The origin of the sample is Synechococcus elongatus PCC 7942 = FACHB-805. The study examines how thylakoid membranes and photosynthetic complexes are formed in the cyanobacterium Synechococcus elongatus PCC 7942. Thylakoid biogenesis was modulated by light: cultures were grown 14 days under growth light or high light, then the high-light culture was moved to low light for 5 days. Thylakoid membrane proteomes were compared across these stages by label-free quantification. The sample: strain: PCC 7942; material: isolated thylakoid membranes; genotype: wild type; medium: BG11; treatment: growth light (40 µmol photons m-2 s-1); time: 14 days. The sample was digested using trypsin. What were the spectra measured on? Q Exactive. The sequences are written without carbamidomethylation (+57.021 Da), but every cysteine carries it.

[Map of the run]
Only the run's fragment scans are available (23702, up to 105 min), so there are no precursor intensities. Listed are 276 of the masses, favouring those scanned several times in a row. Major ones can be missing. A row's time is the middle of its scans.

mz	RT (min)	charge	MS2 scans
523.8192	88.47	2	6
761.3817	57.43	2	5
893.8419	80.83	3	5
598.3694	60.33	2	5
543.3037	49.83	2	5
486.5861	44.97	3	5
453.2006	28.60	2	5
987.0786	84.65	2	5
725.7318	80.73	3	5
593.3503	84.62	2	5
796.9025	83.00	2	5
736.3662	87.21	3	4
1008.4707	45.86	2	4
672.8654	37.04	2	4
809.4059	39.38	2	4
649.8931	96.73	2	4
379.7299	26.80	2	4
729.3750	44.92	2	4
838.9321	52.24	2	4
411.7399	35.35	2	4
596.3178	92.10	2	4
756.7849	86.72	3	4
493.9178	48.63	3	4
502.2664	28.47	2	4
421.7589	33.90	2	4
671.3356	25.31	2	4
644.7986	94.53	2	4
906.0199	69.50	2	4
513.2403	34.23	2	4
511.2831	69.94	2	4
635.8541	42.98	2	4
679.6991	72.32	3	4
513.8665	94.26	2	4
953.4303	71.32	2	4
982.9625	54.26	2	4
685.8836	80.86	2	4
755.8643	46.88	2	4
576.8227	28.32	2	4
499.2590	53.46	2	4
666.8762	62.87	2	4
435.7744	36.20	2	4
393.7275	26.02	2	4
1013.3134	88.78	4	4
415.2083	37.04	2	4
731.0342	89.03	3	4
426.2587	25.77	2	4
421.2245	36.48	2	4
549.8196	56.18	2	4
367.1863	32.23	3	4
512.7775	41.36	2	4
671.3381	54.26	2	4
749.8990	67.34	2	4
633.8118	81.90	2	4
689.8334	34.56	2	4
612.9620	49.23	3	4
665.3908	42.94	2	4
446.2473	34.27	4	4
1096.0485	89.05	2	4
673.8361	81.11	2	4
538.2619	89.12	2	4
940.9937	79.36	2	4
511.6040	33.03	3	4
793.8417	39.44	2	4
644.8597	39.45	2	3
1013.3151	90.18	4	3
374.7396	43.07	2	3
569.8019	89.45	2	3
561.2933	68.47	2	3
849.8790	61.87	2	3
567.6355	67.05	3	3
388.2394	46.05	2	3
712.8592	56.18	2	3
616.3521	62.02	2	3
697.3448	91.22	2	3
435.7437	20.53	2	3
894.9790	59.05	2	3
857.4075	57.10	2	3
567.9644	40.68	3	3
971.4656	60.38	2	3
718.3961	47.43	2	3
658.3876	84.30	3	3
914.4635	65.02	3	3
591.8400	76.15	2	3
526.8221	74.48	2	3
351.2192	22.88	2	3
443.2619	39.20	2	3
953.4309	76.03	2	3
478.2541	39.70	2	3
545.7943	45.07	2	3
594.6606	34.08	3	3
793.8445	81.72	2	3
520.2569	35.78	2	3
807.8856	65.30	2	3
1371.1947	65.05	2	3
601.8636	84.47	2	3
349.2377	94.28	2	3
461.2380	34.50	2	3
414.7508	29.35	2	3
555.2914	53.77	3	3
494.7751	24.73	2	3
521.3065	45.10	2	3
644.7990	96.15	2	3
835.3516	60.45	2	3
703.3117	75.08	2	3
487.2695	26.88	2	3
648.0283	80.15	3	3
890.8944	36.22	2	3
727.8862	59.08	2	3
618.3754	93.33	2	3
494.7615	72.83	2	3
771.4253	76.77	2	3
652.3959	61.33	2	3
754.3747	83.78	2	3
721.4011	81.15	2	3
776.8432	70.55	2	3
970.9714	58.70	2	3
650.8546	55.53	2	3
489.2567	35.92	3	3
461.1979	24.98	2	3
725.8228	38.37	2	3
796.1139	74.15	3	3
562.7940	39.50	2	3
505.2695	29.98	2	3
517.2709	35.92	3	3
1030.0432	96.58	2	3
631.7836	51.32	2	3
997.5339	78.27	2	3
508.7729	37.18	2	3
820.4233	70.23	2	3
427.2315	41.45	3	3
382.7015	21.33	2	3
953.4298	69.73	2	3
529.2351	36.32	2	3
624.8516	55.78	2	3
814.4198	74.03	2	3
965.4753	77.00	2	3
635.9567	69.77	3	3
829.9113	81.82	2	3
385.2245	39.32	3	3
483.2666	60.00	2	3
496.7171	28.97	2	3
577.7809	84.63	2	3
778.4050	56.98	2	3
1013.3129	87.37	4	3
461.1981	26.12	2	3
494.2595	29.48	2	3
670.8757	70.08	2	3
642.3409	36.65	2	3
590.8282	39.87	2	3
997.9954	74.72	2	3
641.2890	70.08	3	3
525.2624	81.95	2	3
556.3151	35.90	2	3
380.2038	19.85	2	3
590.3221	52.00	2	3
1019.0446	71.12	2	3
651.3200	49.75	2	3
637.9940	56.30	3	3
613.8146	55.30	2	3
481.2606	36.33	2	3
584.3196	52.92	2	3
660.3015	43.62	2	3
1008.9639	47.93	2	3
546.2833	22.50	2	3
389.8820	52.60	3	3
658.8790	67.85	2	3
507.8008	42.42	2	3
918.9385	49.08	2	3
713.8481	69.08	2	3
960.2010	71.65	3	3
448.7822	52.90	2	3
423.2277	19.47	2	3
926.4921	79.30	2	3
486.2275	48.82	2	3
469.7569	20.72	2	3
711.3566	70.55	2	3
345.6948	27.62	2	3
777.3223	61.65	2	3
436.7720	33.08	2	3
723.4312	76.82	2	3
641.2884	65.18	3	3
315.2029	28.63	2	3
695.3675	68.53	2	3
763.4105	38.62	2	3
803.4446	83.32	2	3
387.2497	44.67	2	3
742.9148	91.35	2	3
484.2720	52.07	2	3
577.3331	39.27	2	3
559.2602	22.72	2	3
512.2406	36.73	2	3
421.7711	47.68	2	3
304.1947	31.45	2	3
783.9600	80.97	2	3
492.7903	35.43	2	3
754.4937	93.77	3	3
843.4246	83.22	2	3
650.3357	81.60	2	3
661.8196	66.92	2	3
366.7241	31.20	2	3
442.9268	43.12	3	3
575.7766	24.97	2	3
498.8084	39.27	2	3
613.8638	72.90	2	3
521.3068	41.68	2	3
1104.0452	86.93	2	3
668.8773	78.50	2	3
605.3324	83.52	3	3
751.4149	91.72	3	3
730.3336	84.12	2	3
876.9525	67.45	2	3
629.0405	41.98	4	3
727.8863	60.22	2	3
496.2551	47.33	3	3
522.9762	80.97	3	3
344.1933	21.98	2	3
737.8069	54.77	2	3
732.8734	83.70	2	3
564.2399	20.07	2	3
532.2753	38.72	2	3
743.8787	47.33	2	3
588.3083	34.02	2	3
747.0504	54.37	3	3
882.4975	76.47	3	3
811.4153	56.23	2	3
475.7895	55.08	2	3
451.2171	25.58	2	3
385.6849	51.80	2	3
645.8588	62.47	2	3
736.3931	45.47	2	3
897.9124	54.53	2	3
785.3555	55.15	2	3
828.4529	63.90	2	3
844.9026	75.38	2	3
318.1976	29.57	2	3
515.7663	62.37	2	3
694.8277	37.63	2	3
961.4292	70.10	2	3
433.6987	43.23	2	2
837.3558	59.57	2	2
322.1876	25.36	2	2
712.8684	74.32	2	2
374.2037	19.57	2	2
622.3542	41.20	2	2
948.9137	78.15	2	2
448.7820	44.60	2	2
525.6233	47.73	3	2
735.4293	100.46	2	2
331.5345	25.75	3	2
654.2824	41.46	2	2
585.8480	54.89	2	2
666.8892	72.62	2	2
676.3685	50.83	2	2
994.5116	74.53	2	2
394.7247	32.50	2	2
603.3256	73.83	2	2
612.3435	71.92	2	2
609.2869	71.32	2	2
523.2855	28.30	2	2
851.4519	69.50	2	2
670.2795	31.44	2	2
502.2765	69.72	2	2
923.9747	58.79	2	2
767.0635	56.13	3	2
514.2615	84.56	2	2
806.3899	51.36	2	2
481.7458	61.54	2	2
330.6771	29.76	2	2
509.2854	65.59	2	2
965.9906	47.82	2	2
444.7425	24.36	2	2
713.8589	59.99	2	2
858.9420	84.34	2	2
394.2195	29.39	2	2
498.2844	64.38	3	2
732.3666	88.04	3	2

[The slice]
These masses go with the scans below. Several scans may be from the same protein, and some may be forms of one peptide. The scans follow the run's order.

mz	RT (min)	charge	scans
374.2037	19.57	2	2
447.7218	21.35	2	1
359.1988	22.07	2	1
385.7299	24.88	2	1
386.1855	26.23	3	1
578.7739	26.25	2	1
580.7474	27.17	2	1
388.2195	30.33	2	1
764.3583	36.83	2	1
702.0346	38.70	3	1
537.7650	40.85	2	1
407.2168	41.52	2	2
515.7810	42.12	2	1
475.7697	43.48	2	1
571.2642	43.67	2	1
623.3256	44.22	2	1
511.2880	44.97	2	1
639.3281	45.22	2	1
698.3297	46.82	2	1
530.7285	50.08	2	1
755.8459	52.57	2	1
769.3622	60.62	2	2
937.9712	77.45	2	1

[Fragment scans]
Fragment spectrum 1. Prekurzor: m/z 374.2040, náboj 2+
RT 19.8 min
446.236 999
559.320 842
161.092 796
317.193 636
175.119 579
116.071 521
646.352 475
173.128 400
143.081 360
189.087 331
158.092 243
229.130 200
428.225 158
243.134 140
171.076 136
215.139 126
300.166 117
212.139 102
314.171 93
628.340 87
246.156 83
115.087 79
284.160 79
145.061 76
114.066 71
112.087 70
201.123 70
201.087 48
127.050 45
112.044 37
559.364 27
Interpreted peaks:
* 446.236 = y4
* 559.320 = y5
* 161.092 = a2
* 317.193 = y3
* 175.119 = y1
* 646.352 = y6
* 173.128 = int(SL-CO)
* 143.081 = int(AA)
* 189.087 = b2
* 158.092 = y1-NH3
* 229.130 = y2-NH3
* 428.225 = y4-H2O
* 243.134 = int(LE)
* 171.076 = b2-H2O
* 215.139 = int(LE-CO)
* 300.166 = y3-NH3
* 314.171 = int(LEA)
* 628.340 = y6-H2O
* 246.156 = y2
* 115.087 = int(AA-CO)
* 284.160 = b3-H2O
* 112.087 = R-NH3 immonium
* 201.123 = int(SL)
* 201.087 = int(EA)
Match: TSLEAAR
Chance of being right: 99%

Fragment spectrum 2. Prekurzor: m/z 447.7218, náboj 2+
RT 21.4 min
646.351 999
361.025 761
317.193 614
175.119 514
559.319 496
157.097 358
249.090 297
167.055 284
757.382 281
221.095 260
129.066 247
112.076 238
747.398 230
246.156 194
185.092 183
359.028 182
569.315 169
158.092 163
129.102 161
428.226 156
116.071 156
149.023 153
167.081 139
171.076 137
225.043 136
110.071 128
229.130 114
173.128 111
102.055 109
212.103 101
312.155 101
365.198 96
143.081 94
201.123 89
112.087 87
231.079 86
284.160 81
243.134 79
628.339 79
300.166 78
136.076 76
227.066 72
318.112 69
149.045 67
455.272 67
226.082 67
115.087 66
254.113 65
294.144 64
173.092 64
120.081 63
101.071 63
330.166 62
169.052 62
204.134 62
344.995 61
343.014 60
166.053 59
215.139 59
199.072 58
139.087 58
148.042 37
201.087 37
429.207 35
Relative to scan 1, the neutral mass is about 147.04 Da heavier. The peaks in common include that scan's y1, y2, y3, y5 and y6.
Interpreted peaks:
* 646.351 = y6
* 317.193 = y3
* 175.119 = y1
* 559.319 = y5
* 249.090 = b2
* 221.095 = a2
* 747.398 = y7
* 246.156 = y2
* 185.092 = b2-CH4SO
* 158.092 = y1-NH3
* 428.226 = y4-H2O
* 229.130 = y2-NH3
* 173.128 = int(SL-CO)
* 102.055 = E immonium
* 312.155 = int(SLE-H2O)
* 365.198 = y7-H2O²⁺
* 143.081 = int(AA)
* 201.123 = int(SL)
* 112.087 = R-NH3 immonium
* 231.079 = b2-H2O
* 243.134 = int(LE)
* 628.339 = y6-H2O
* 300.166 = y3-NH3
* 318.112 = b3-H2O
* 115.087 = int(AA-CO)
* 173.092 = int(EA-CO)
* 330.166 = int(SLE)
* 215.139 = int(LE-CO)
* 201.087 = int(EA)
* 429.207 = y4-NH3
Match: M(ox)TSLEAAR
Chance of being right: 99%

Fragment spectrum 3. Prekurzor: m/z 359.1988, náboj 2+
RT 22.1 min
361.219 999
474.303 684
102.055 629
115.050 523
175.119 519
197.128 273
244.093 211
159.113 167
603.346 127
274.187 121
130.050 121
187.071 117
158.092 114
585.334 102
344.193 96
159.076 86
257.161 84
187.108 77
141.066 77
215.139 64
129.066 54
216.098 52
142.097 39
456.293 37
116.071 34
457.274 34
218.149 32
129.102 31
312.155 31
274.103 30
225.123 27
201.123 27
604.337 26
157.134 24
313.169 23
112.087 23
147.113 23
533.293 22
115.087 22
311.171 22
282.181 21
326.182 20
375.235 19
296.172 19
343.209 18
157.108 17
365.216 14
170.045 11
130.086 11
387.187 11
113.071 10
Interpreted peaks:
* 361.219 = y3
* 474.303 = y4
* 102.055 = E immonium
* 115.050 = b2
* 175.119 = y1
* 244.093 = b3
* 159.113 = int(SV-CO)
* 603.346 = y5
* 274.187 = y2
* 187.071 = int(GE)
* 158.092 = y1-NH3
* 585.334 = y5-H2O
* 344.193 = y3-NH3
* 159.076 = int(GE-CO)
* 257.161 = y2-NH3
* 187.108 = int(SV)
* 216.098 = a3
* 456.293 = y4-H2O
* 457.274 = y4-NH3
* 201.123 = int(IS)
* 112.087 = R-NH3 immonium
* 343.209 = y3-H2O
* 157.108 = y1-H2O
* 387.187 = int(GEIS)
Match: GGEISVR
Chance of being right: 99%

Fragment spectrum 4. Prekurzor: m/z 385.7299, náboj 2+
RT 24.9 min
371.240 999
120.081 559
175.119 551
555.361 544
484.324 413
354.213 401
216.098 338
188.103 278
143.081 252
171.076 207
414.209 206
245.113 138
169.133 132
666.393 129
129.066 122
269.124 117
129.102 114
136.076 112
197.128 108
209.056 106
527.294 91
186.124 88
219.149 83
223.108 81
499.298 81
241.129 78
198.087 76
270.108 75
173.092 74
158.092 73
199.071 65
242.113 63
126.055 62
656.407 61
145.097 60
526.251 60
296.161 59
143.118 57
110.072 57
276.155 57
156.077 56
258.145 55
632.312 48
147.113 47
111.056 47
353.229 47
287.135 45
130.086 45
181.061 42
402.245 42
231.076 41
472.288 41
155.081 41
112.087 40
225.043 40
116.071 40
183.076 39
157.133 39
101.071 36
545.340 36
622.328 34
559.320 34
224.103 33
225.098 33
Interpreted peaks:
* 371.240 = y3
* 175.119 = y1
* 555.361 = y5
* 484.324 = y4
* 354.213 = y3-NH3
* 216.098 = b2
* 188.103 = a2
* 169.133 = int(PV-CO)
* 269.124 = b3-H2O
* 197.128 = int(PV)
* 198.087 = b2-H2O
* 270.108 = b3-NH3
* 173.092 = int(TA)
* 158.092 = y1-NH3
* 199.071 = b2-NH3
* 656.407 = y6
* 145.097 = int(TA-CO)
* 353.229 = y3-H2O
* 287.135 = b3
* 155.081 = int(TA-H2O)
* 112.087 = R-NH3 immonium
Match: NTAIPVR
Chance of being right: 99%

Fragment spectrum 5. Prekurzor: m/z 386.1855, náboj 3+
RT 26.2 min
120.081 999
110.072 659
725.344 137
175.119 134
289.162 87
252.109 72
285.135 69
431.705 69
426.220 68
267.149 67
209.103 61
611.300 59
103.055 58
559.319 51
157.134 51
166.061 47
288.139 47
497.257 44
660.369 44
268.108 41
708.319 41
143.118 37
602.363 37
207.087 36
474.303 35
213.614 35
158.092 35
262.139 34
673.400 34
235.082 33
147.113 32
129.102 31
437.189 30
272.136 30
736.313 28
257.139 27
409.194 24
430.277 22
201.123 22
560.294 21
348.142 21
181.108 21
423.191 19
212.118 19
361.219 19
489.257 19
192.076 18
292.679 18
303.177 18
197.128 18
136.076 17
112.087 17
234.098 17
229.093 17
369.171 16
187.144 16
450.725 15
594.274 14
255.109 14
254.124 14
Interpreted peaks:
* 120.081 = F immonium
* 110.072 = H immonium
* 725.344 = y6
* 175.119 = y1
* 289.162 = y2
* 252.109 = int(HN)
* 285.135 = int(FH)
* 431.705 = y7²⁺
* 426.220 = y3
* 267.149 = a2
* 209.103 = int(AH)
* 611.300 = y5
* 288.139 = y7³⁺
* 497.257 = y4
* 708.319 = y6-NH3
* 213.614 = y3²⁺
* 158.092 = y1-NH3
* 437.189 = int(HNNA)
* 272.136 = y2-NH3
* 257.139 = int(FH-CO)
* 409.194 = y3-NH3
* 181.108 = int(AH-CO)
* 423.191 = y7-NH3²⁺
* 112.087 = R-NH3 immonium
* 229.093 = int(NN)
* 594.274 = y5-NH3
Match: FFHNNAHNR
Chance of being right: 99%

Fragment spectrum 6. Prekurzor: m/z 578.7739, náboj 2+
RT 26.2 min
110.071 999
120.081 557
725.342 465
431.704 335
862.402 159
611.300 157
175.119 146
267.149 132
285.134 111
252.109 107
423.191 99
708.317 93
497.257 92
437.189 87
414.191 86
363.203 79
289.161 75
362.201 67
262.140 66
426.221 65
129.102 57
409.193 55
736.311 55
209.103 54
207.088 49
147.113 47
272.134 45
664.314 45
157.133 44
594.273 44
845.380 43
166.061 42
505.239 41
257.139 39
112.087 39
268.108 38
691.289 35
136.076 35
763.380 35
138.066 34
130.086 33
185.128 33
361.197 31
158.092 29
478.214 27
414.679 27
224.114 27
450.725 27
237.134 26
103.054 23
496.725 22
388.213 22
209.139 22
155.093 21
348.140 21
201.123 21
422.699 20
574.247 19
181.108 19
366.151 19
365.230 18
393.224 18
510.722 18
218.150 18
Same neutral mass as scan 5, in a different charge state and at about the same time. The peaks in common include scan 5's y1, y2, y3, y4, y5, y6 and y7²⁺.
Interpreted peaks:
* 110.071 = H immonium
* 120.081 = F immonium
* 725.342 = y6
* 431.704 = y7²⁺
* 862.402 = y7
* 611.300 = y5
* 175.119 = y1
* 267.149 = a2
* 285.134 = int(FH)
* 252.109 = int(HN)
* 423.191 = y7-NH3²⁺
* 708.317 = y6-NH3
* 497.257 = y4
* 437.189 = int(HNNA)
* 414.191 = b3-H2O
* 289.161 = y2
* 426.221 = y3
* 409.193 = y3-NH3
* 209.103 = int(AH)
* 272.134 = y2-NH3
* 594.273 = y5-NH3
* 845.380 = y7-NH3
* 505.239 = y8²⁺
* 257.139 = int(FH-CO)
* 112.087 = R-NH3 immonium
* 158.092 = y1-NH3
* 224.114 = int(HN-CO)
* 496.725 = y8-NH3²⁺
* 181.108 = int(AH-CO)
* 366.151 = int(HNN)
Match: FFHNNAHNR
Chance of being right: 99%

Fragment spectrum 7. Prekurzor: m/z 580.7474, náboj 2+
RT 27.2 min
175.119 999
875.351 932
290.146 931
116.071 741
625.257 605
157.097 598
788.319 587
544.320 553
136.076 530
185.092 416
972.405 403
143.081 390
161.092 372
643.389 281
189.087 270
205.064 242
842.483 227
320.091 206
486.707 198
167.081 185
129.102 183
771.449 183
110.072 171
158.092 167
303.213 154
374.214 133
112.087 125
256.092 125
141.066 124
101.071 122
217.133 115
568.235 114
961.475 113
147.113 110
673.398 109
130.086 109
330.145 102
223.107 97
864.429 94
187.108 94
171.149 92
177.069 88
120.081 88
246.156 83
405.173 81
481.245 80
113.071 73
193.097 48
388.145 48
Interpreted peaks:
* 175.119 = y1
* 875.351 = y7
* 290.146 = y2
* 625.257 = y5
* 157.097 = int(PS-CO)
* 788.319 = y6
* 136.076 = Y immonium
* 185.092 = int(PS)
* 972.405 = y8
* 161.092 = a2
* 189.087 = b2
* 486.707 = y8²⁺
* 167.081 = int(PS-H2O)
* 158.092 = y1-NH3
* 112.087 = R-NH3 immonium
* 568.235 = y4
* 405.173 = y3
* 388.145 = y3-NH3
Match: STPSYGYDDR
Chance of being right: 99%

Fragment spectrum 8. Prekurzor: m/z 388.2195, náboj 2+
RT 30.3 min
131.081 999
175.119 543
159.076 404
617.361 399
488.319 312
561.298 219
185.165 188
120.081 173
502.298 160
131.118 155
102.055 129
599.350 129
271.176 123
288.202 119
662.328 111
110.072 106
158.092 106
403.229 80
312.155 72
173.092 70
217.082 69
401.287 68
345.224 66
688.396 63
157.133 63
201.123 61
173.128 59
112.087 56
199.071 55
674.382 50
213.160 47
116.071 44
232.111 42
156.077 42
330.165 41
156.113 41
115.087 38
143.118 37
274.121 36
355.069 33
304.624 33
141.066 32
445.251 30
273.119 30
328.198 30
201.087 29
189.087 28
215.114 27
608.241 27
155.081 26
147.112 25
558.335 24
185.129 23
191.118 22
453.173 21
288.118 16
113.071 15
Interpreted peaks:
* 131.081 = a2
* 175.119 = y1
* 159.076 = b2
* 617.361 = y5
* 488.319 = y4
* 102.055 = E immonium
* 599.350 = y5-H2O
* 271.176 = y2-NH3
* 288.202 = y2
* 158.092 = y1-NH3
* 312.155 = int(ESL-H2O)
* 173.092 = int(AE-CO)
* 217.082 = int(ES)
* 401.287 = y3
* 688.396 = y6
* 201.123 = int(SL)
* 173.128 = int(SL-CO)
* 112.087 = R-NH3 immonium
* 199.071 = int(ES-H2O)
* 330.165 = int(ESL)
* 141.066 = b2-H2O
* 201.087 = int(AE)
* 189.087 = int(ES-CO)
* 288.118 = b3
Match: SAESLLR
Chance of being right: 99%

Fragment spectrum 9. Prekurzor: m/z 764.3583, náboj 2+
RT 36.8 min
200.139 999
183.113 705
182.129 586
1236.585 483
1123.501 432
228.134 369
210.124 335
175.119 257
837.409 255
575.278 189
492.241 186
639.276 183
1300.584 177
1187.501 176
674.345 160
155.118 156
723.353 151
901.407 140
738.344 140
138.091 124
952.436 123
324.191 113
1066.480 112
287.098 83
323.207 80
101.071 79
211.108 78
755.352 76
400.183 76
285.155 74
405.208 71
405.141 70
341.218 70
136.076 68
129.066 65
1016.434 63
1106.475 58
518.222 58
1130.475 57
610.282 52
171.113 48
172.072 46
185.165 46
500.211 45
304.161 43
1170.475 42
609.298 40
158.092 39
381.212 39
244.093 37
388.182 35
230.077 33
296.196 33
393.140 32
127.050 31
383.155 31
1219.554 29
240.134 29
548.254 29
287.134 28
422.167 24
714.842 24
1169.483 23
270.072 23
Interpreted peaks:
* 200.139 = a2
* 1236.585 = y11-CH4SO
* 1123.501 = b10
* 228.134 = b2
* 210.124 = b2-H2O
* 175.119 = y1
* 837.409 = y7-CH4SO
* 575.278 = y5-CH4SO
* 492.241 = y4
* 639.276 = y5
* 1300.584 = y11
* 1187.501 = y10
* 674.345 = y6-CH4SO
* 901.407 = y7
* 738.344 = y6
* 952.436 = y8-CH4SO
* 324.191 = b3-NH3
* 1066.480 = y9-CH4SO
* 287.098 = int(GND)
* 323.207 = b3-H2O
* 101.071 = a1
* 211.108 = b2-NH3
* 755.352 = prec-H2O²⁺
* 400.183 = int(LGND)
* 285.155 = int(LGN)
* 405.208 = y3
* 341.218 = b3
* 136.076 = Y immonium
* 1016.434 = y8
* 1106.475 = b10-NH3
* 1130.475 = y9
* 610.282 = b6-NH3
* 171.113 = int(LG)
* 172.072 = int(GN)
* 500.211 = y8-NH3²⁺
* 304.161 = y2
* 1170.475 = y10-NH3
* 609.298 = b6-H2O
* 158.092 = y1-NH3
* 381.212 = b4-NH3
* 388.182 = y3-NH3
* 230.077 = int(ND)
* 393.140 = int(NDY)
* 287.134 = y2-NH3
* 1169.483 = y10-H2O
Match: QVLGNDYVM(ox)STER
Chance of being right: 99%

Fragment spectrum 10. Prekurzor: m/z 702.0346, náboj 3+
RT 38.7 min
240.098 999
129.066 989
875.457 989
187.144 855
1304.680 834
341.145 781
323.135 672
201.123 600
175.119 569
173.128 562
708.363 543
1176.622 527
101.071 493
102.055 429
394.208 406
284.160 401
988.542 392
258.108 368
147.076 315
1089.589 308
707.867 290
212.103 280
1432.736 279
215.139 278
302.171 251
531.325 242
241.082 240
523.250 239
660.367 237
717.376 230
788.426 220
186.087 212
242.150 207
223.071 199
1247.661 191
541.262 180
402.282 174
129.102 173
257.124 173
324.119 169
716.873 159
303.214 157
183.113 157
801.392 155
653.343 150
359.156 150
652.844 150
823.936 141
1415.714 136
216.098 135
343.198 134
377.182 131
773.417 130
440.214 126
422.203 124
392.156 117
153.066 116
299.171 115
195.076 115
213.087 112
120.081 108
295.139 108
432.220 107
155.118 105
Interpreted peaks:
* 240.098 = b2-H2O
* 129.066 = int(GA)
* 875.457 = y7
* 187.144 = int(TI-CO)
* 1304.680 = y12
* 341.145 = b3-H2O
* 201.123 = int(TV)
* 175.119 = y1
* 173.128 = int(TV-CO)
* 708.363 = y13-NH3²⁺
* 1176.622 = y10
* 101.071 = Q immonium
* 102.055 = a1
* 284.160 = int(TVT-H2O)
* 988.542 = y8
* 258.108 = b2
* 1089.589 = y9
* 707.867 = y13-H2O²⁺
* 1432.736 = y13
* 215.139 = int(TI)
* 302.171 = int(TVT)
* 531.325 = y4
* 241.082 = b2-NH3
* 660.367 = y5
* 717.376 = y13²⁺ M+1
* 788.426 = y6
* 186.087 = int(QG)
* 242.150 = int(IQ)
* 1247.661 = y11
* 541.262 = b5-H2O
* 402.282 = y3
* 257.124 = int(QGA)
* 716.873 = y13²⁺
* 303.214 = y2
* 183.113 = int(TV-H2O)
* 653.343 = y12²⁺ M+1
* 359.156 = b3
* 652.844 = y12²⁺
* 823.936 = y15²⁺
* 1415.714 = y13-NH3
* 216.098 = int(SQ)
* 343.198 = int(TIQ)
* 773.417 = y14²⁺
* 440.214 = b4-H2O
* 299.171 = int(IQG)
Match: EQTVTIQGASTLSQEEVKR
Chance of being right: 99%

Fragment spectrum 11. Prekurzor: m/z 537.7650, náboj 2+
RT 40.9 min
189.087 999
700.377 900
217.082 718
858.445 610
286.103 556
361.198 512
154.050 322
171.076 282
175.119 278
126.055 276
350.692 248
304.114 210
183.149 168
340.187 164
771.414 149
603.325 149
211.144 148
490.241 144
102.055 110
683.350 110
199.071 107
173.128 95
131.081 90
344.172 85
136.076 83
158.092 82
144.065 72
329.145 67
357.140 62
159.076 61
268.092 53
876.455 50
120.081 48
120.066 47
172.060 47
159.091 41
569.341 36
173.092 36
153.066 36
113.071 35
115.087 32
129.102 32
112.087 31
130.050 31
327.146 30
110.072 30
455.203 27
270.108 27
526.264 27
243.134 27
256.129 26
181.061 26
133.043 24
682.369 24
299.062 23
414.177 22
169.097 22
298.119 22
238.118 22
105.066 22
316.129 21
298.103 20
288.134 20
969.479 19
Interpreted peaks:
* 189.087 = a2
* 700.377 = y5
* 217.082 = b2
* 858.445 = y7
* 286.103 = b3-H2O
* 361.198 = y2
* 175.119 = y1
* 350.692 = y5²⁺
* 304.114 = b3
* 183.149 = int(PL-CO)
* 340.187 = int(PLE)
* 771.414 = y6
* 603.325 = y4
* 211.144 = int(PL)
* 490.241 = y3
* 102.055 = E immonium
* 683.350 = y5-NH3
* 199.071 = b2-H2O
* 131.081 = int(SA-CO)
* 344.172 = y2-NH3
* 158.092 = y1-NH3
* 357.140 = b4-H2O
* 159.076 = int(SA)
* 159.091 = W immonium
* 112.087 = R-NH3 immonium
* 526.264 = int(PLEW)
* 243.134 = int(LE)
* 256.129 = int(SAP)
* 682.369 = y5-H2O
* 169.097 = int(AP)
* 298.119 = int(EW-H2O)
* 238.118 = int(SAP-H2O)
* 316.129 = int(EW)
* 288.134 = int(EW-CO)
* 969.479 = y8-H2O
Match: SESAPLEWR
Chance of being right: 99%

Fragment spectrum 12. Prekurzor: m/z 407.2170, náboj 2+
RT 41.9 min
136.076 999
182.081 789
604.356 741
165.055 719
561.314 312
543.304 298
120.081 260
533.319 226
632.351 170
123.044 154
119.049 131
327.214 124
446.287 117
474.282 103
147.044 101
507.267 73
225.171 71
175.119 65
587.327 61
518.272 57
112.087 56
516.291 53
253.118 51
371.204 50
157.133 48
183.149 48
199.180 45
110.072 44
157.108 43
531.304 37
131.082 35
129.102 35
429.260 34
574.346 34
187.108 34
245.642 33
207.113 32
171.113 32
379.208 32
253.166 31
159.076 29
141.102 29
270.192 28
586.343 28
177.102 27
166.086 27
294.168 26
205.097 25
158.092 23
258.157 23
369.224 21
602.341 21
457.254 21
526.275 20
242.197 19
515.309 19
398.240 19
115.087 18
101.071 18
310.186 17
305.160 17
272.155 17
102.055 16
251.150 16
Interpreted peaks:
* 136.076 = Y immonium
* 182.081 = y1
* 604.356 = a6
* 561.314 = b5
* 543.304 = b5-H2O
* 120.081 = F immonium
* 533.319 = a5
* 632.351 = b6
* 327.214 = b3
* 446.287 = a4
* 474.282 = b4
* 112.087 = R-NH3 immonium
* 253.118 = y2
* 131.082 = int(SA-CO)
* 171.113 = int(LG)
* 253.166 = b2-NH3
* 159.076 = int(SA)
* 270.192 = b2
* 177.102 = int(GF-CO)
* 205.097 = int(GF)
* 457.254 = b4-NH3
* 242.197 = a2
* 310.186 = b3-NH3
* 272.155 = b5-H2O²⁺
Match: RLGFSAY
Chance of being right: 95%

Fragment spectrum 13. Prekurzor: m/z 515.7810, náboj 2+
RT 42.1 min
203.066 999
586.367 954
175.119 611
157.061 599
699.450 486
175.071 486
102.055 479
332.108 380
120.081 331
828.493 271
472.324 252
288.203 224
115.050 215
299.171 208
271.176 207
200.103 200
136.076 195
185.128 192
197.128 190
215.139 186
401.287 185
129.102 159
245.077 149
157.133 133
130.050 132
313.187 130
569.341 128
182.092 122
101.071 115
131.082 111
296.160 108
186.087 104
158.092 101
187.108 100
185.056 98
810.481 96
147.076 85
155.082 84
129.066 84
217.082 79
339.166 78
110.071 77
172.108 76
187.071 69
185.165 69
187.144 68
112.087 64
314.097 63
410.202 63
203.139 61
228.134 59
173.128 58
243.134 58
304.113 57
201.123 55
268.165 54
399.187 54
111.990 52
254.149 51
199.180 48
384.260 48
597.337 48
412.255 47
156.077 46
Interpreted peaks:
* 203.066 = b2
* 586.367 = y5
* 175.119 = y1
* 699.450 = y6
* 175.071 = a2
* 102.055 = E immonium
* 332.108 = b3
* 828.493 = y7
* 472.324 = y4
* 288.203 = y2
* 299.171 = int(INA)
* 271.176 = y2-NH3
* 185.128 = int(AI)
* 215.139 = int(EI-CO)
* 401.287 = y3
* 245.077 = int(DE)
* 157.133 = int(AI-CO)
* 569.341 = y5-NH3
* 186.087 = int(NA)
* 158.092 = y1-NH3
* 185.056 = b2-H2O
* 810.481 = y7-H2O
* 217.082 = int(DE-CO)
* 112.087 = R-NH3 immonium
* 314.097 = b3-H2O
* 228.134 = int(IN)
* 243.134 = int(EI)
* 304.113 = a3
* 384.260 = y3-NH3
* 412.255 = int(INAI)
Match: SDEINAIIR
Chance of being right: 99%

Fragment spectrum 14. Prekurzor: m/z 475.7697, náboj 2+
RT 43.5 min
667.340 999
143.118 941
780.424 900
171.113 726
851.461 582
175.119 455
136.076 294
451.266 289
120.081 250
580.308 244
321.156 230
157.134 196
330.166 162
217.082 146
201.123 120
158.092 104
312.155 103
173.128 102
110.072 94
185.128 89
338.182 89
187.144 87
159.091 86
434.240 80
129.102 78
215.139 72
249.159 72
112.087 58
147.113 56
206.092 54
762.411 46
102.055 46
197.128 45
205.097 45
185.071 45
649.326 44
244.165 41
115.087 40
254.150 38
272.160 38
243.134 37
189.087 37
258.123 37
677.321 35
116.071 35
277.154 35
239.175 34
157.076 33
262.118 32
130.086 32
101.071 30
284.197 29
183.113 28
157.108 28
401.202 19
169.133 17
Interpreted peaks:
* 667.340 = y5
* 143.118 = a2
* 780.424 = y6
* 171.113 = b2
* 851.461 = y7
* 175.119 = y1
* 136.076 = Y immonium
* 451.266 = y3
* 580.308 = y4
* 321.156 = y2-NH3
* 157.134 = int(AL-CO)
* 330.166 = int(LSE)
* 217.082 = int(SE)
* 201.123 = int(LS)
* 158.092 = y1-NH3
* 312.155 = int(LSE-H2O)
* 173.128 = int(LS-CO)
* 185.128 = int(AL)
* 338.182 = y2
* 434.240 = y3-NH3
* 215.139 = int(EL-CO)
* 249.159 = int(LY-CO)
* 112.087 = R-NH3 immonium
* 762.411 = y6-H2O
* 102.055 = E immonium
* 649.326 = y5-H2O
* 254.150 = int(ALS-H2O)
* 272.160 = int(ALS)
* 243.134 = int(EL)
* 189.087 = int(SE-CO)
* 277.154 = int(LY)
* 284.197 = b3
* 183.113 = int(LS-H2O)
* 157.108 = y1-H2O
* 401.202 = int(ALSE)
Match: VALSELYR
Chance of being right: 99%

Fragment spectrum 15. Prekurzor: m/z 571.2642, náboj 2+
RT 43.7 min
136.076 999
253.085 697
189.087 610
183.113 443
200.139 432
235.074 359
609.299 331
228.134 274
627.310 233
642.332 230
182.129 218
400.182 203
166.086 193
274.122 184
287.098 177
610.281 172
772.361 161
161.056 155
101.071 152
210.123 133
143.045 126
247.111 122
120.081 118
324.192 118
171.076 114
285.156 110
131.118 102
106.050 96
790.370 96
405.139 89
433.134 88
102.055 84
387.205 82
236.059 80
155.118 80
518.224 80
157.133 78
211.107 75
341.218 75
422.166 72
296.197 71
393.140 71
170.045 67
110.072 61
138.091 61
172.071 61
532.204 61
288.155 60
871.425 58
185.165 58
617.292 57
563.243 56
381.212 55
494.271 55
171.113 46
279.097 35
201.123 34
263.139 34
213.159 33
Compared with scan 9, the neutral mass is about 386.19 Da lighter. The peaks in common include scan 9's b2 and b3. Shifted by that mass: that scan's y4 to 106.050 (y1 here), y5 to 253.085 (y2 here).
Interpreted peaks:
* 136.076 = Y immonium
* 253.085 = y2
* 189.087 = y2-CH4SO
* 200.139 = a2
* 235.074 = y2-H2O
* 609.299 = b6-H2O
* 228.134 = b2
* 627.310 = b6
* 400.182 = int(LGND)
* 287.098 = int(GND)
* 610.281 = b6-NH3
* 772.361 = b7-H2O
* 101.071 = a1
* 210.123 = b2-H2O
* 247.111 = int(VM(ox))
* 324.192 = b3-NH3
* 285.156 = int(LGN)
* 106.050 = y1
* 790.370 = b7
* 211.107 = b2-NH3
* 341.218 = b3
* 393.140 = int(NDY)
* 172.071 = int(GN)
* 288.155 = y3-CH4SO
* 871.425 = b8-H2O
* 185.165 = int(VL-CO)
* 381.212 = b4-NH3
* 494.271 = b5-H2O
* 171.113 = int(LG)
* 279.097 = int(DY)
* 263.139 = int(YV)
* 213.159 = int(VL)
Match: QVLGNDYVM(ox)S
Chance of being right: 99%

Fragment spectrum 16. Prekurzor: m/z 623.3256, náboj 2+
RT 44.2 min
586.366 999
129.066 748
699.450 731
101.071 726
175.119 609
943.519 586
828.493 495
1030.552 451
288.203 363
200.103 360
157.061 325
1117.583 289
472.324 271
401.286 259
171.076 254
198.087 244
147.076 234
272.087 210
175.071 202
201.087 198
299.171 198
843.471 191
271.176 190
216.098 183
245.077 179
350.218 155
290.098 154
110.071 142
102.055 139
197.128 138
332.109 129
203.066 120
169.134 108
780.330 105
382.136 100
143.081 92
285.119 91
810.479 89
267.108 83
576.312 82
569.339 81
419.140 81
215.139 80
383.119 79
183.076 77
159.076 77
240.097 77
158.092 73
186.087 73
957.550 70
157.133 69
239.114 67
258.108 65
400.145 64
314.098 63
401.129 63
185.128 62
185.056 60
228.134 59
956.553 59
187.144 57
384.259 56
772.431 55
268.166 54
Compared with scan 13, this peptide measures about 215.09 Da heavier. Recurring here: that scan's y1, y2, y3, y4, y5, y6 and y7.
Interpreted peaks:
* 586.366 = y5
* 129.066 = b2
* 699.450 = y6
* 101.071 = a2
* 175.119 = y1
* 943.519 = y8
* 828.493 = y7
* 1030.552 = y9
* 288.203 = y2
* 157.061 = int(SS-H2O)
* 1117.583 = y10
* 472.324 = y4
* 401.286 = y3
* 198.087 = b3-H2O
* 147.076 = int(SS-CO)
* 272.087 = int(SSD-H2O)
* 175.071 = int(SS)
* 299.171 = int(INA)
* 271.176 = y2-NH3
* 216.098 = b3
* 245.077 = int(DE)
* 290.098 = int(SSD)
* 102.055 = E immonium
* 332.109 = int(SDE)
* 203.066 = int(SD)
* 285.119 = b4-H2O
* 810.479 = y7-H2O
* 569.339 = y5-NH3
* 419.140 = int(SSDE)
* 159.076 = int(AS)
* 158.092 = y1-NH3
* 186.087 = int(NA)
* 157.133 = int(AI-CO)
* 400.145 = b5-H2O
* 314.098 = int(SDE-H2O)
* 185.128 = int(AI)
* 185.056 = int(SD-H2O)
* 228.134 = int(IN)
* 384.259 = y3-NH3
Match: GASSDEINAIIR
Chance of being right: 99%

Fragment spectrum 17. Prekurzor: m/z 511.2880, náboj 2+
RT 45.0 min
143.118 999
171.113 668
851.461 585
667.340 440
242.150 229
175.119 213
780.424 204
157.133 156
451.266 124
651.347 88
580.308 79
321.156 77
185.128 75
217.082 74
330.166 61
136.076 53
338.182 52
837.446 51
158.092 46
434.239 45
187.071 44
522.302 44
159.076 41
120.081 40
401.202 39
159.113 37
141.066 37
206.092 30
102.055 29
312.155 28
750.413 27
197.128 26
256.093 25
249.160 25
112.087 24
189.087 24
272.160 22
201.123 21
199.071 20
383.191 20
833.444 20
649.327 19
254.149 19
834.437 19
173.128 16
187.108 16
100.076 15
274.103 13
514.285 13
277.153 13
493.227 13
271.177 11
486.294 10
Relative to scan 14, the neutral mass is about 71.04 Da heavier. Recurring here: that scan's y1, y2, y3, y4, y5, y6 and y7. Moved by the same mass: that scan's b2 to 242.150 (b3 here).
Interpreted peaks:
* 143.118 = a2
* 171.113 = b2
* 851.461 = y7
* 667.340 = y5
* 242.150 = b3
* 175.119 = y1
* 780.424 = y6
* 157.133 = int(AL-CO)
* 451.266 = y3
* 580.308 = y4
* 321.156 = y2-NH3
* 185.128 = int(AL)
* 217.082 = int(SE)
* 330.166 = int(LSE)
* 136.076 = Y immonium
* 338.182 = y2
* 158.092 = y1-NH3
* 434.239 = y3-NH3
* 401.202 = int(ALSE)
* 102.055 = E immonium
* 312.155 = int(LSE-H2O)
* 249.160 = int(LY-CO)
* 112.087 = R-NH3 immonium
* 189.087 = int(SE-CO)
* 272.160 = int(ALS)
* 201.123 = int(LS)
* 199.071 = int(SE-H2O)
* 833.444 = y7-H2O
* 649.327 = y5-H2O
* 254.149 = int(ALS-H2O)
* 834.437 = y7-NH3
* 173.128 = int(LS-CO)
* 277.153 = int(LY)
* 493.227 = int(SELY)
Match: AVALSELYR
Chance of being right: 99%

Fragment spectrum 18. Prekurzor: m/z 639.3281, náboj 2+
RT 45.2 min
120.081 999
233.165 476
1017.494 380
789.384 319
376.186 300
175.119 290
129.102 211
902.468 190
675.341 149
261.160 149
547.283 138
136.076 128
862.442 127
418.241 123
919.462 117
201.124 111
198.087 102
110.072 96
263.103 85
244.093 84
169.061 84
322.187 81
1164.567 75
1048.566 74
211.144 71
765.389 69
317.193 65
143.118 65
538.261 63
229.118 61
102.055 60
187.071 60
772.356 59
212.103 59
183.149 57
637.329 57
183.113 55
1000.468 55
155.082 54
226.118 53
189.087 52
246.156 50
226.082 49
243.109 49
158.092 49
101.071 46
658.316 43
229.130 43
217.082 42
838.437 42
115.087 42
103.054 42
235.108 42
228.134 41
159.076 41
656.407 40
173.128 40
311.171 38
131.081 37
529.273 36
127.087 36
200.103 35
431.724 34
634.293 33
Interpreted peaks:
* 120.081 = F immonium
* 233.165 = a2
* 1017.494 = y9
* 789.384 = y7
* 376.186 = b3
* 175.119 = y1
* 902.468 = y8
* 675.341 = y6
* 261.160 = b2
* 547.283 = y5
* 418.241 = y4
* 201.124 = int(DL-CO)
* 263.103 = int(FD)
* 1164.567 = y10
* 317.193 = y3
* 229.118 = int(DL)
* 102.055 = E immonium
* 772.356 = y7-NH3
* 1000.468 = y9-NH3
* 246.156 = y2
* 243.109 = int(NQ)
* 158.092 = y1-NH3
* 101.071 = Q immonium
* 658.316 = y6-NH3
* 229.130 = y2-NH3
* 235.108 = int(FD-CO)
* 228.134 = int(LN)
* 529.273 = y5-H2O
Match: LFDLNQETAAR
Chance of being right: 99%

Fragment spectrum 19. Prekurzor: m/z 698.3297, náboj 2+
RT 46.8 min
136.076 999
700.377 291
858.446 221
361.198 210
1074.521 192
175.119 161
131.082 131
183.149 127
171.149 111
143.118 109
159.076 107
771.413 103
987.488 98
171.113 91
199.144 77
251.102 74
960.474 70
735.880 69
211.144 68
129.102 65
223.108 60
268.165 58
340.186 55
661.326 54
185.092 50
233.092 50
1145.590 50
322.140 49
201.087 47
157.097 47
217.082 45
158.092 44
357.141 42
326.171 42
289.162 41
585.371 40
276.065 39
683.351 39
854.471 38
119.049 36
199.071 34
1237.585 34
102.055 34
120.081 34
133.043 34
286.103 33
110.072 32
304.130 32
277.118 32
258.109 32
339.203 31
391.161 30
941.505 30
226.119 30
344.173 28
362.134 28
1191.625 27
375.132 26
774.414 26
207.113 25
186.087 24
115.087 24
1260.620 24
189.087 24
Relative to scan 11, this peptide measures about 321.13 Da heavier. Shared peaks include scan 11's y1, y2, y5, y6 and y7.
Interpreted peaks:
* 136.076 = Y immonium
* 700.377 = y5
* 858.446 = y7
* 361.198 = y2
* 1074.521 = y9
* 175.119 = y1
* 131.082 = a2
* 183.149 = int(PL-CO)
* 159.076 = b2
* 771.413 = y6
* 987.488 = y8
* 251.102 = int(YS)
* 211.144 = int(PL)
* 223.108 = int(YS-CO)
* 340.186 = int(PLE)
* 233.092 = int(YS-H2O)
* 322.140 = b3
* 217.082 = int(SE)
* 158.092 = y1-NH3
* 683.351 = y5-NH3
* 199.071 = int(SE-H2O)
* 1237.585 = y10
* 102.055 = E immonium
* 304.130 = b3-H2O
* 391.161 = b4-H2O
* 344.173 = y2-NH3
* 189.087 = int(SE-CO)
Match: SAYSESAPLEWR
Chance of being right: 99%

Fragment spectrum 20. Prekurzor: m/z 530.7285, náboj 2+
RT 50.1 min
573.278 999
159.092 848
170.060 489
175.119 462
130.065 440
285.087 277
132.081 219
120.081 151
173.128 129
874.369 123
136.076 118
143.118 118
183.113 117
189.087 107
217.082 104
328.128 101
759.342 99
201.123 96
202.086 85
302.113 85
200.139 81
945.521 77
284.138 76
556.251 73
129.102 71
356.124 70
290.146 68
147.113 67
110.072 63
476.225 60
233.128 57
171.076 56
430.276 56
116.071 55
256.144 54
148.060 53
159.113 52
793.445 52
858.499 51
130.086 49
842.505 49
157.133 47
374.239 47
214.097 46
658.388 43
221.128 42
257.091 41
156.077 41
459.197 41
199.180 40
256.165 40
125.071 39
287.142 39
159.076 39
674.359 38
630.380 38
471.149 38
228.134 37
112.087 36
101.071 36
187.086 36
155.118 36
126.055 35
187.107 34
Interpreted peaks:
* 573.278 = y4
* 159.092 = W immonium
* 175.119 = y1
* 874.369 = y7
* 759.342 = y6
* 302.113 = b2
* 556.251 = y4-NH3
* 290.146 = y2
* 476.225 = y3
* 459.197 = y3-NH3
* 287.142 = y4²⁺
* 112.087 = R-NH3 immonium
Match: WDADPWDR
Chance of being right: 99%

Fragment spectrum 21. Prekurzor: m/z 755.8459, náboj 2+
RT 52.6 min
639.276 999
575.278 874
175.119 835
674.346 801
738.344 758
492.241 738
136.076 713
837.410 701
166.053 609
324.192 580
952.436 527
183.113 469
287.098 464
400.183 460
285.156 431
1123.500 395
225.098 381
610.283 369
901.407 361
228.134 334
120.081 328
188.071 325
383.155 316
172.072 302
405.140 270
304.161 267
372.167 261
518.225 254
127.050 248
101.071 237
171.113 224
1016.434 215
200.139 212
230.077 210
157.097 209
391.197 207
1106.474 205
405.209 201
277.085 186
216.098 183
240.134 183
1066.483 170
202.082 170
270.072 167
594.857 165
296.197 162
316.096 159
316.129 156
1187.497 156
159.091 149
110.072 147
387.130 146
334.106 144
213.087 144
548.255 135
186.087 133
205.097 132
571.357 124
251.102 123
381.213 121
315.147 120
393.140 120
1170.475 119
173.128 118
Relative to scan 9, this peptide measures about 17.02 Da lighter. Recurring here: scan 9's y2, y3, y4, y5, y6, y7, y8 and y10. Shifted by that mass: scan 9's b3 to 324.192, b10 to 1106.474.
Interpreted peaks:
* 639.276 = y5
* 575.278 = y5-CH4SO
* 175.119 = y1
* 674.346 = y6-CH4SO
* 738.344 = y6
* 492.241 = y4
* 136.076 = Y immonium
* 837.410 = y7-CH4SO
* 324.192 = b3
* 952.436 = y8-CH4SO
* 183.113 = a2
* 287.098 = int(GND)
* 400.183 = int(LGND)
* 285.156 = int(LGN)
* 1123.500 = y10-CH4SO
* 610.283 = b6
* 901.407 = y7
* 304.161 = y2
* 101.071 = Q immonium
* 1016.434 = y8
* 1106.474 = b10
* 405.209 = y3
* 1066.483 = y9-CH4SO
* 296.197 = a3
* 1187.497 = y10
* 381.213 = b4
* 393.140 = int(NDY)
* 1170.475 = y10-NH3
Match: (pyro)-QVLGNDYVM(ox)STER
Chance of being right: 99%

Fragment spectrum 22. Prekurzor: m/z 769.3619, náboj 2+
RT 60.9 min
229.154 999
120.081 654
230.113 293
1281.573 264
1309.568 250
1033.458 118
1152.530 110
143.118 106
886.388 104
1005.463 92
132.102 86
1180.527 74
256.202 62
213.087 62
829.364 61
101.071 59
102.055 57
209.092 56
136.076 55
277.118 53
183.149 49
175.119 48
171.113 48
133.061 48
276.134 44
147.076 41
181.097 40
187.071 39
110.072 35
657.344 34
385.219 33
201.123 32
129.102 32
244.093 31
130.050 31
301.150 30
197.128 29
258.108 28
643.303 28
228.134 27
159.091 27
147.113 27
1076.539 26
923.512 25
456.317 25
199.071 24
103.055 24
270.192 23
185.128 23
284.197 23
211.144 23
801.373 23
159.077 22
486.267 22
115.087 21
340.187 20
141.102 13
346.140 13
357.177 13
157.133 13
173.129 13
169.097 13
Interpreted peaks:
* 229.154 = y2
* 120.081 = F immonium
* 1281.573 = a11
* 1309.568 = b11
* 1033.458 = b9
* 1152.530 = a10
* 886.388 = b8
* 1005.463 = a9
* 132.102 = y1
* 1180.527 = b10
* 829.364 = b7
* 102.055 = E immonium
* 277.118 = int(FE)
* 187.071 = int(EG)
* 385.219 = b3
* 244.093 = int(GEG)
* 643.303 = b5
* 270.192 = b2
* 211.144 = y2-H2O
* 801.373 = a7
* 159.077 = int(EG-CO)
* 340.187 = y3-H2O
Match: LRDEEGEGFFEPL
Chance of being right: 99%

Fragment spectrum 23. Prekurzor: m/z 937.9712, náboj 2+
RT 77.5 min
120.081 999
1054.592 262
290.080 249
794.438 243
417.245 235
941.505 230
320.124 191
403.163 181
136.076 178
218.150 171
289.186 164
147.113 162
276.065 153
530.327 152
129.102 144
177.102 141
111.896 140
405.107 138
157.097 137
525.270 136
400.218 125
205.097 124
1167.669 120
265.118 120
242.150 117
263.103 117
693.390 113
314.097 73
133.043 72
Interpreted peaks:
* 120.081 = F immonium
* 1054.592 = y9
* 290.080 = int(CE)
* 794.438 = y7
* 417.245 = y4
* 941.505 = y8
* 320.124 = int(GFD)
* 403.163 = int(CEI)
* 136.076 = Y immonium
* 218.150 = y2
* 289.186 = y3
* 147.113 = y1
* 276.065 = int(DC)
* 530.327 = y5
* 129.102 = a2
* 177.102 = int(GF-CO)
* 405.107 = int(DCE)
* 157.097 = b2
* 525.270 = int(LFTY)
* 400.218 = y4-NH3
* 205.097 = int(GF)
* 1167.669 = y10
* 265.118 = int(TY)
* 242.150 = int(LQ)
* 263.103 = int(FD)
* 693.390 = y6
* 133.043 = C(cam) immonium
Match: VGFDCEILFTYLQAAK
Chance of being right: 99%

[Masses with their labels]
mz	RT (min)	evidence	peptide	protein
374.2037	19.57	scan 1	TSLEAAR	Phycobilisome rod linker polypeptide (Q31PE0)
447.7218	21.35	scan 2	M(ox)TSLEAAR	Phycobilisome rod linker polypeptide (Q31PE0)
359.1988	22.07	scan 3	GGEISVR	Phycobilisome rod linker polypeptide (Q31PE0)
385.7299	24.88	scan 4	NTAIPVR	dnaK3 (or a close relative)
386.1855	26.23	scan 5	FFHNNAHNR	Phycobilisome rod linker polypeptide (Q31PE0)
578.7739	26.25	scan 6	FFHNNAHNR	Phycobilisome rod linker polypeptide (Q31PE0)
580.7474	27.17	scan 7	STPSYGYDDR	dnaK3 (or a close relative)
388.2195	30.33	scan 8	SAESLLR	Phycobilisome rod linker polypeptide (Q31PE0)
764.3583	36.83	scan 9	QVLGNDYVM(ox)STER	Phycobilisome rod linker polypeptide (Q31PE0)
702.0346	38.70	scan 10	EQTVTIQGASTLSQEEVKR	dnaK3 (or a close relative)
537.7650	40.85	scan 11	SESAPLEWR	Phycobilisome rod linker polypeptide (Q31PE0)
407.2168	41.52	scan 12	RLGFSAY	Phycobilisome rod linker polypeptide (Q31PE0)
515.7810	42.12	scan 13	SDEINAIIR	Phycobilisome rod linker polypeptide (Q31PE0)
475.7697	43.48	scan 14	VALSELYR	Phycobilisome rod linker polypeptide (Q31PE0)
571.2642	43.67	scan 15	QVLGNDYVM(ox)S	Phycobilisome rod linker polypeptide (Q31PE0)
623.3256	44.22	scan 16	GASSDEINAIIR	Phycobilisome rod linker polypeptide (Q31PE0)
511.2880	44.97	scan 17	AVALSELYR	Phycobilisome rod linker polypeptide (Q31PE0)
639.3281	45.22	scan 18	LFDLNQETAAR	dnaK3 (or a close relative)
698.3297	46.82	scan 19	SAYSESAPLEWR	Phycobilisome rod linker polypeptide (Q31PE0)
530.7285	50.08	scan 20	WDADPWDR	dnaK3 (or a close relative)
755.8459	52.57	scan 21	(pyro)-QVLGNDYVM(ox)STER	Phycobilisome rod linker polypeptide (Q31PE0)
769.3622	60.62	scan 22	LRDEEGEGFFEPL	dnaK3 (or a close relative)
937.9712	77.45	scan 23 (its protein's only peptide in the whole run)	VGFDCEILFTYLQAAK	Methyltransferase type 11 domain-containing protein (Q31S85) (rests on one peptide)

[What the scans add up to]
- Scans 1, 2, 3, 5, 6, 8, 9, 11, 12, 13, 14, 15, 16, 17, 19 and 21: 14 peptides of Phycobilisome rod linker polypeptide (Synpcc7942_1049, Q31PE0). These scans cover residues 1-24, 26-37, 42-54, 57-70, 75-83 and 86-94 of its 273 residues.
- Scans 4, 7, 10, 18, 20 and 22: 6 peptides of Chaperone protein dnaK3 (dnaK3, P50022). These scans cover residues 410-416, 491-509, 594-617, 644-651 and 655-664 of its 749 residues. Each could also come from a close relative.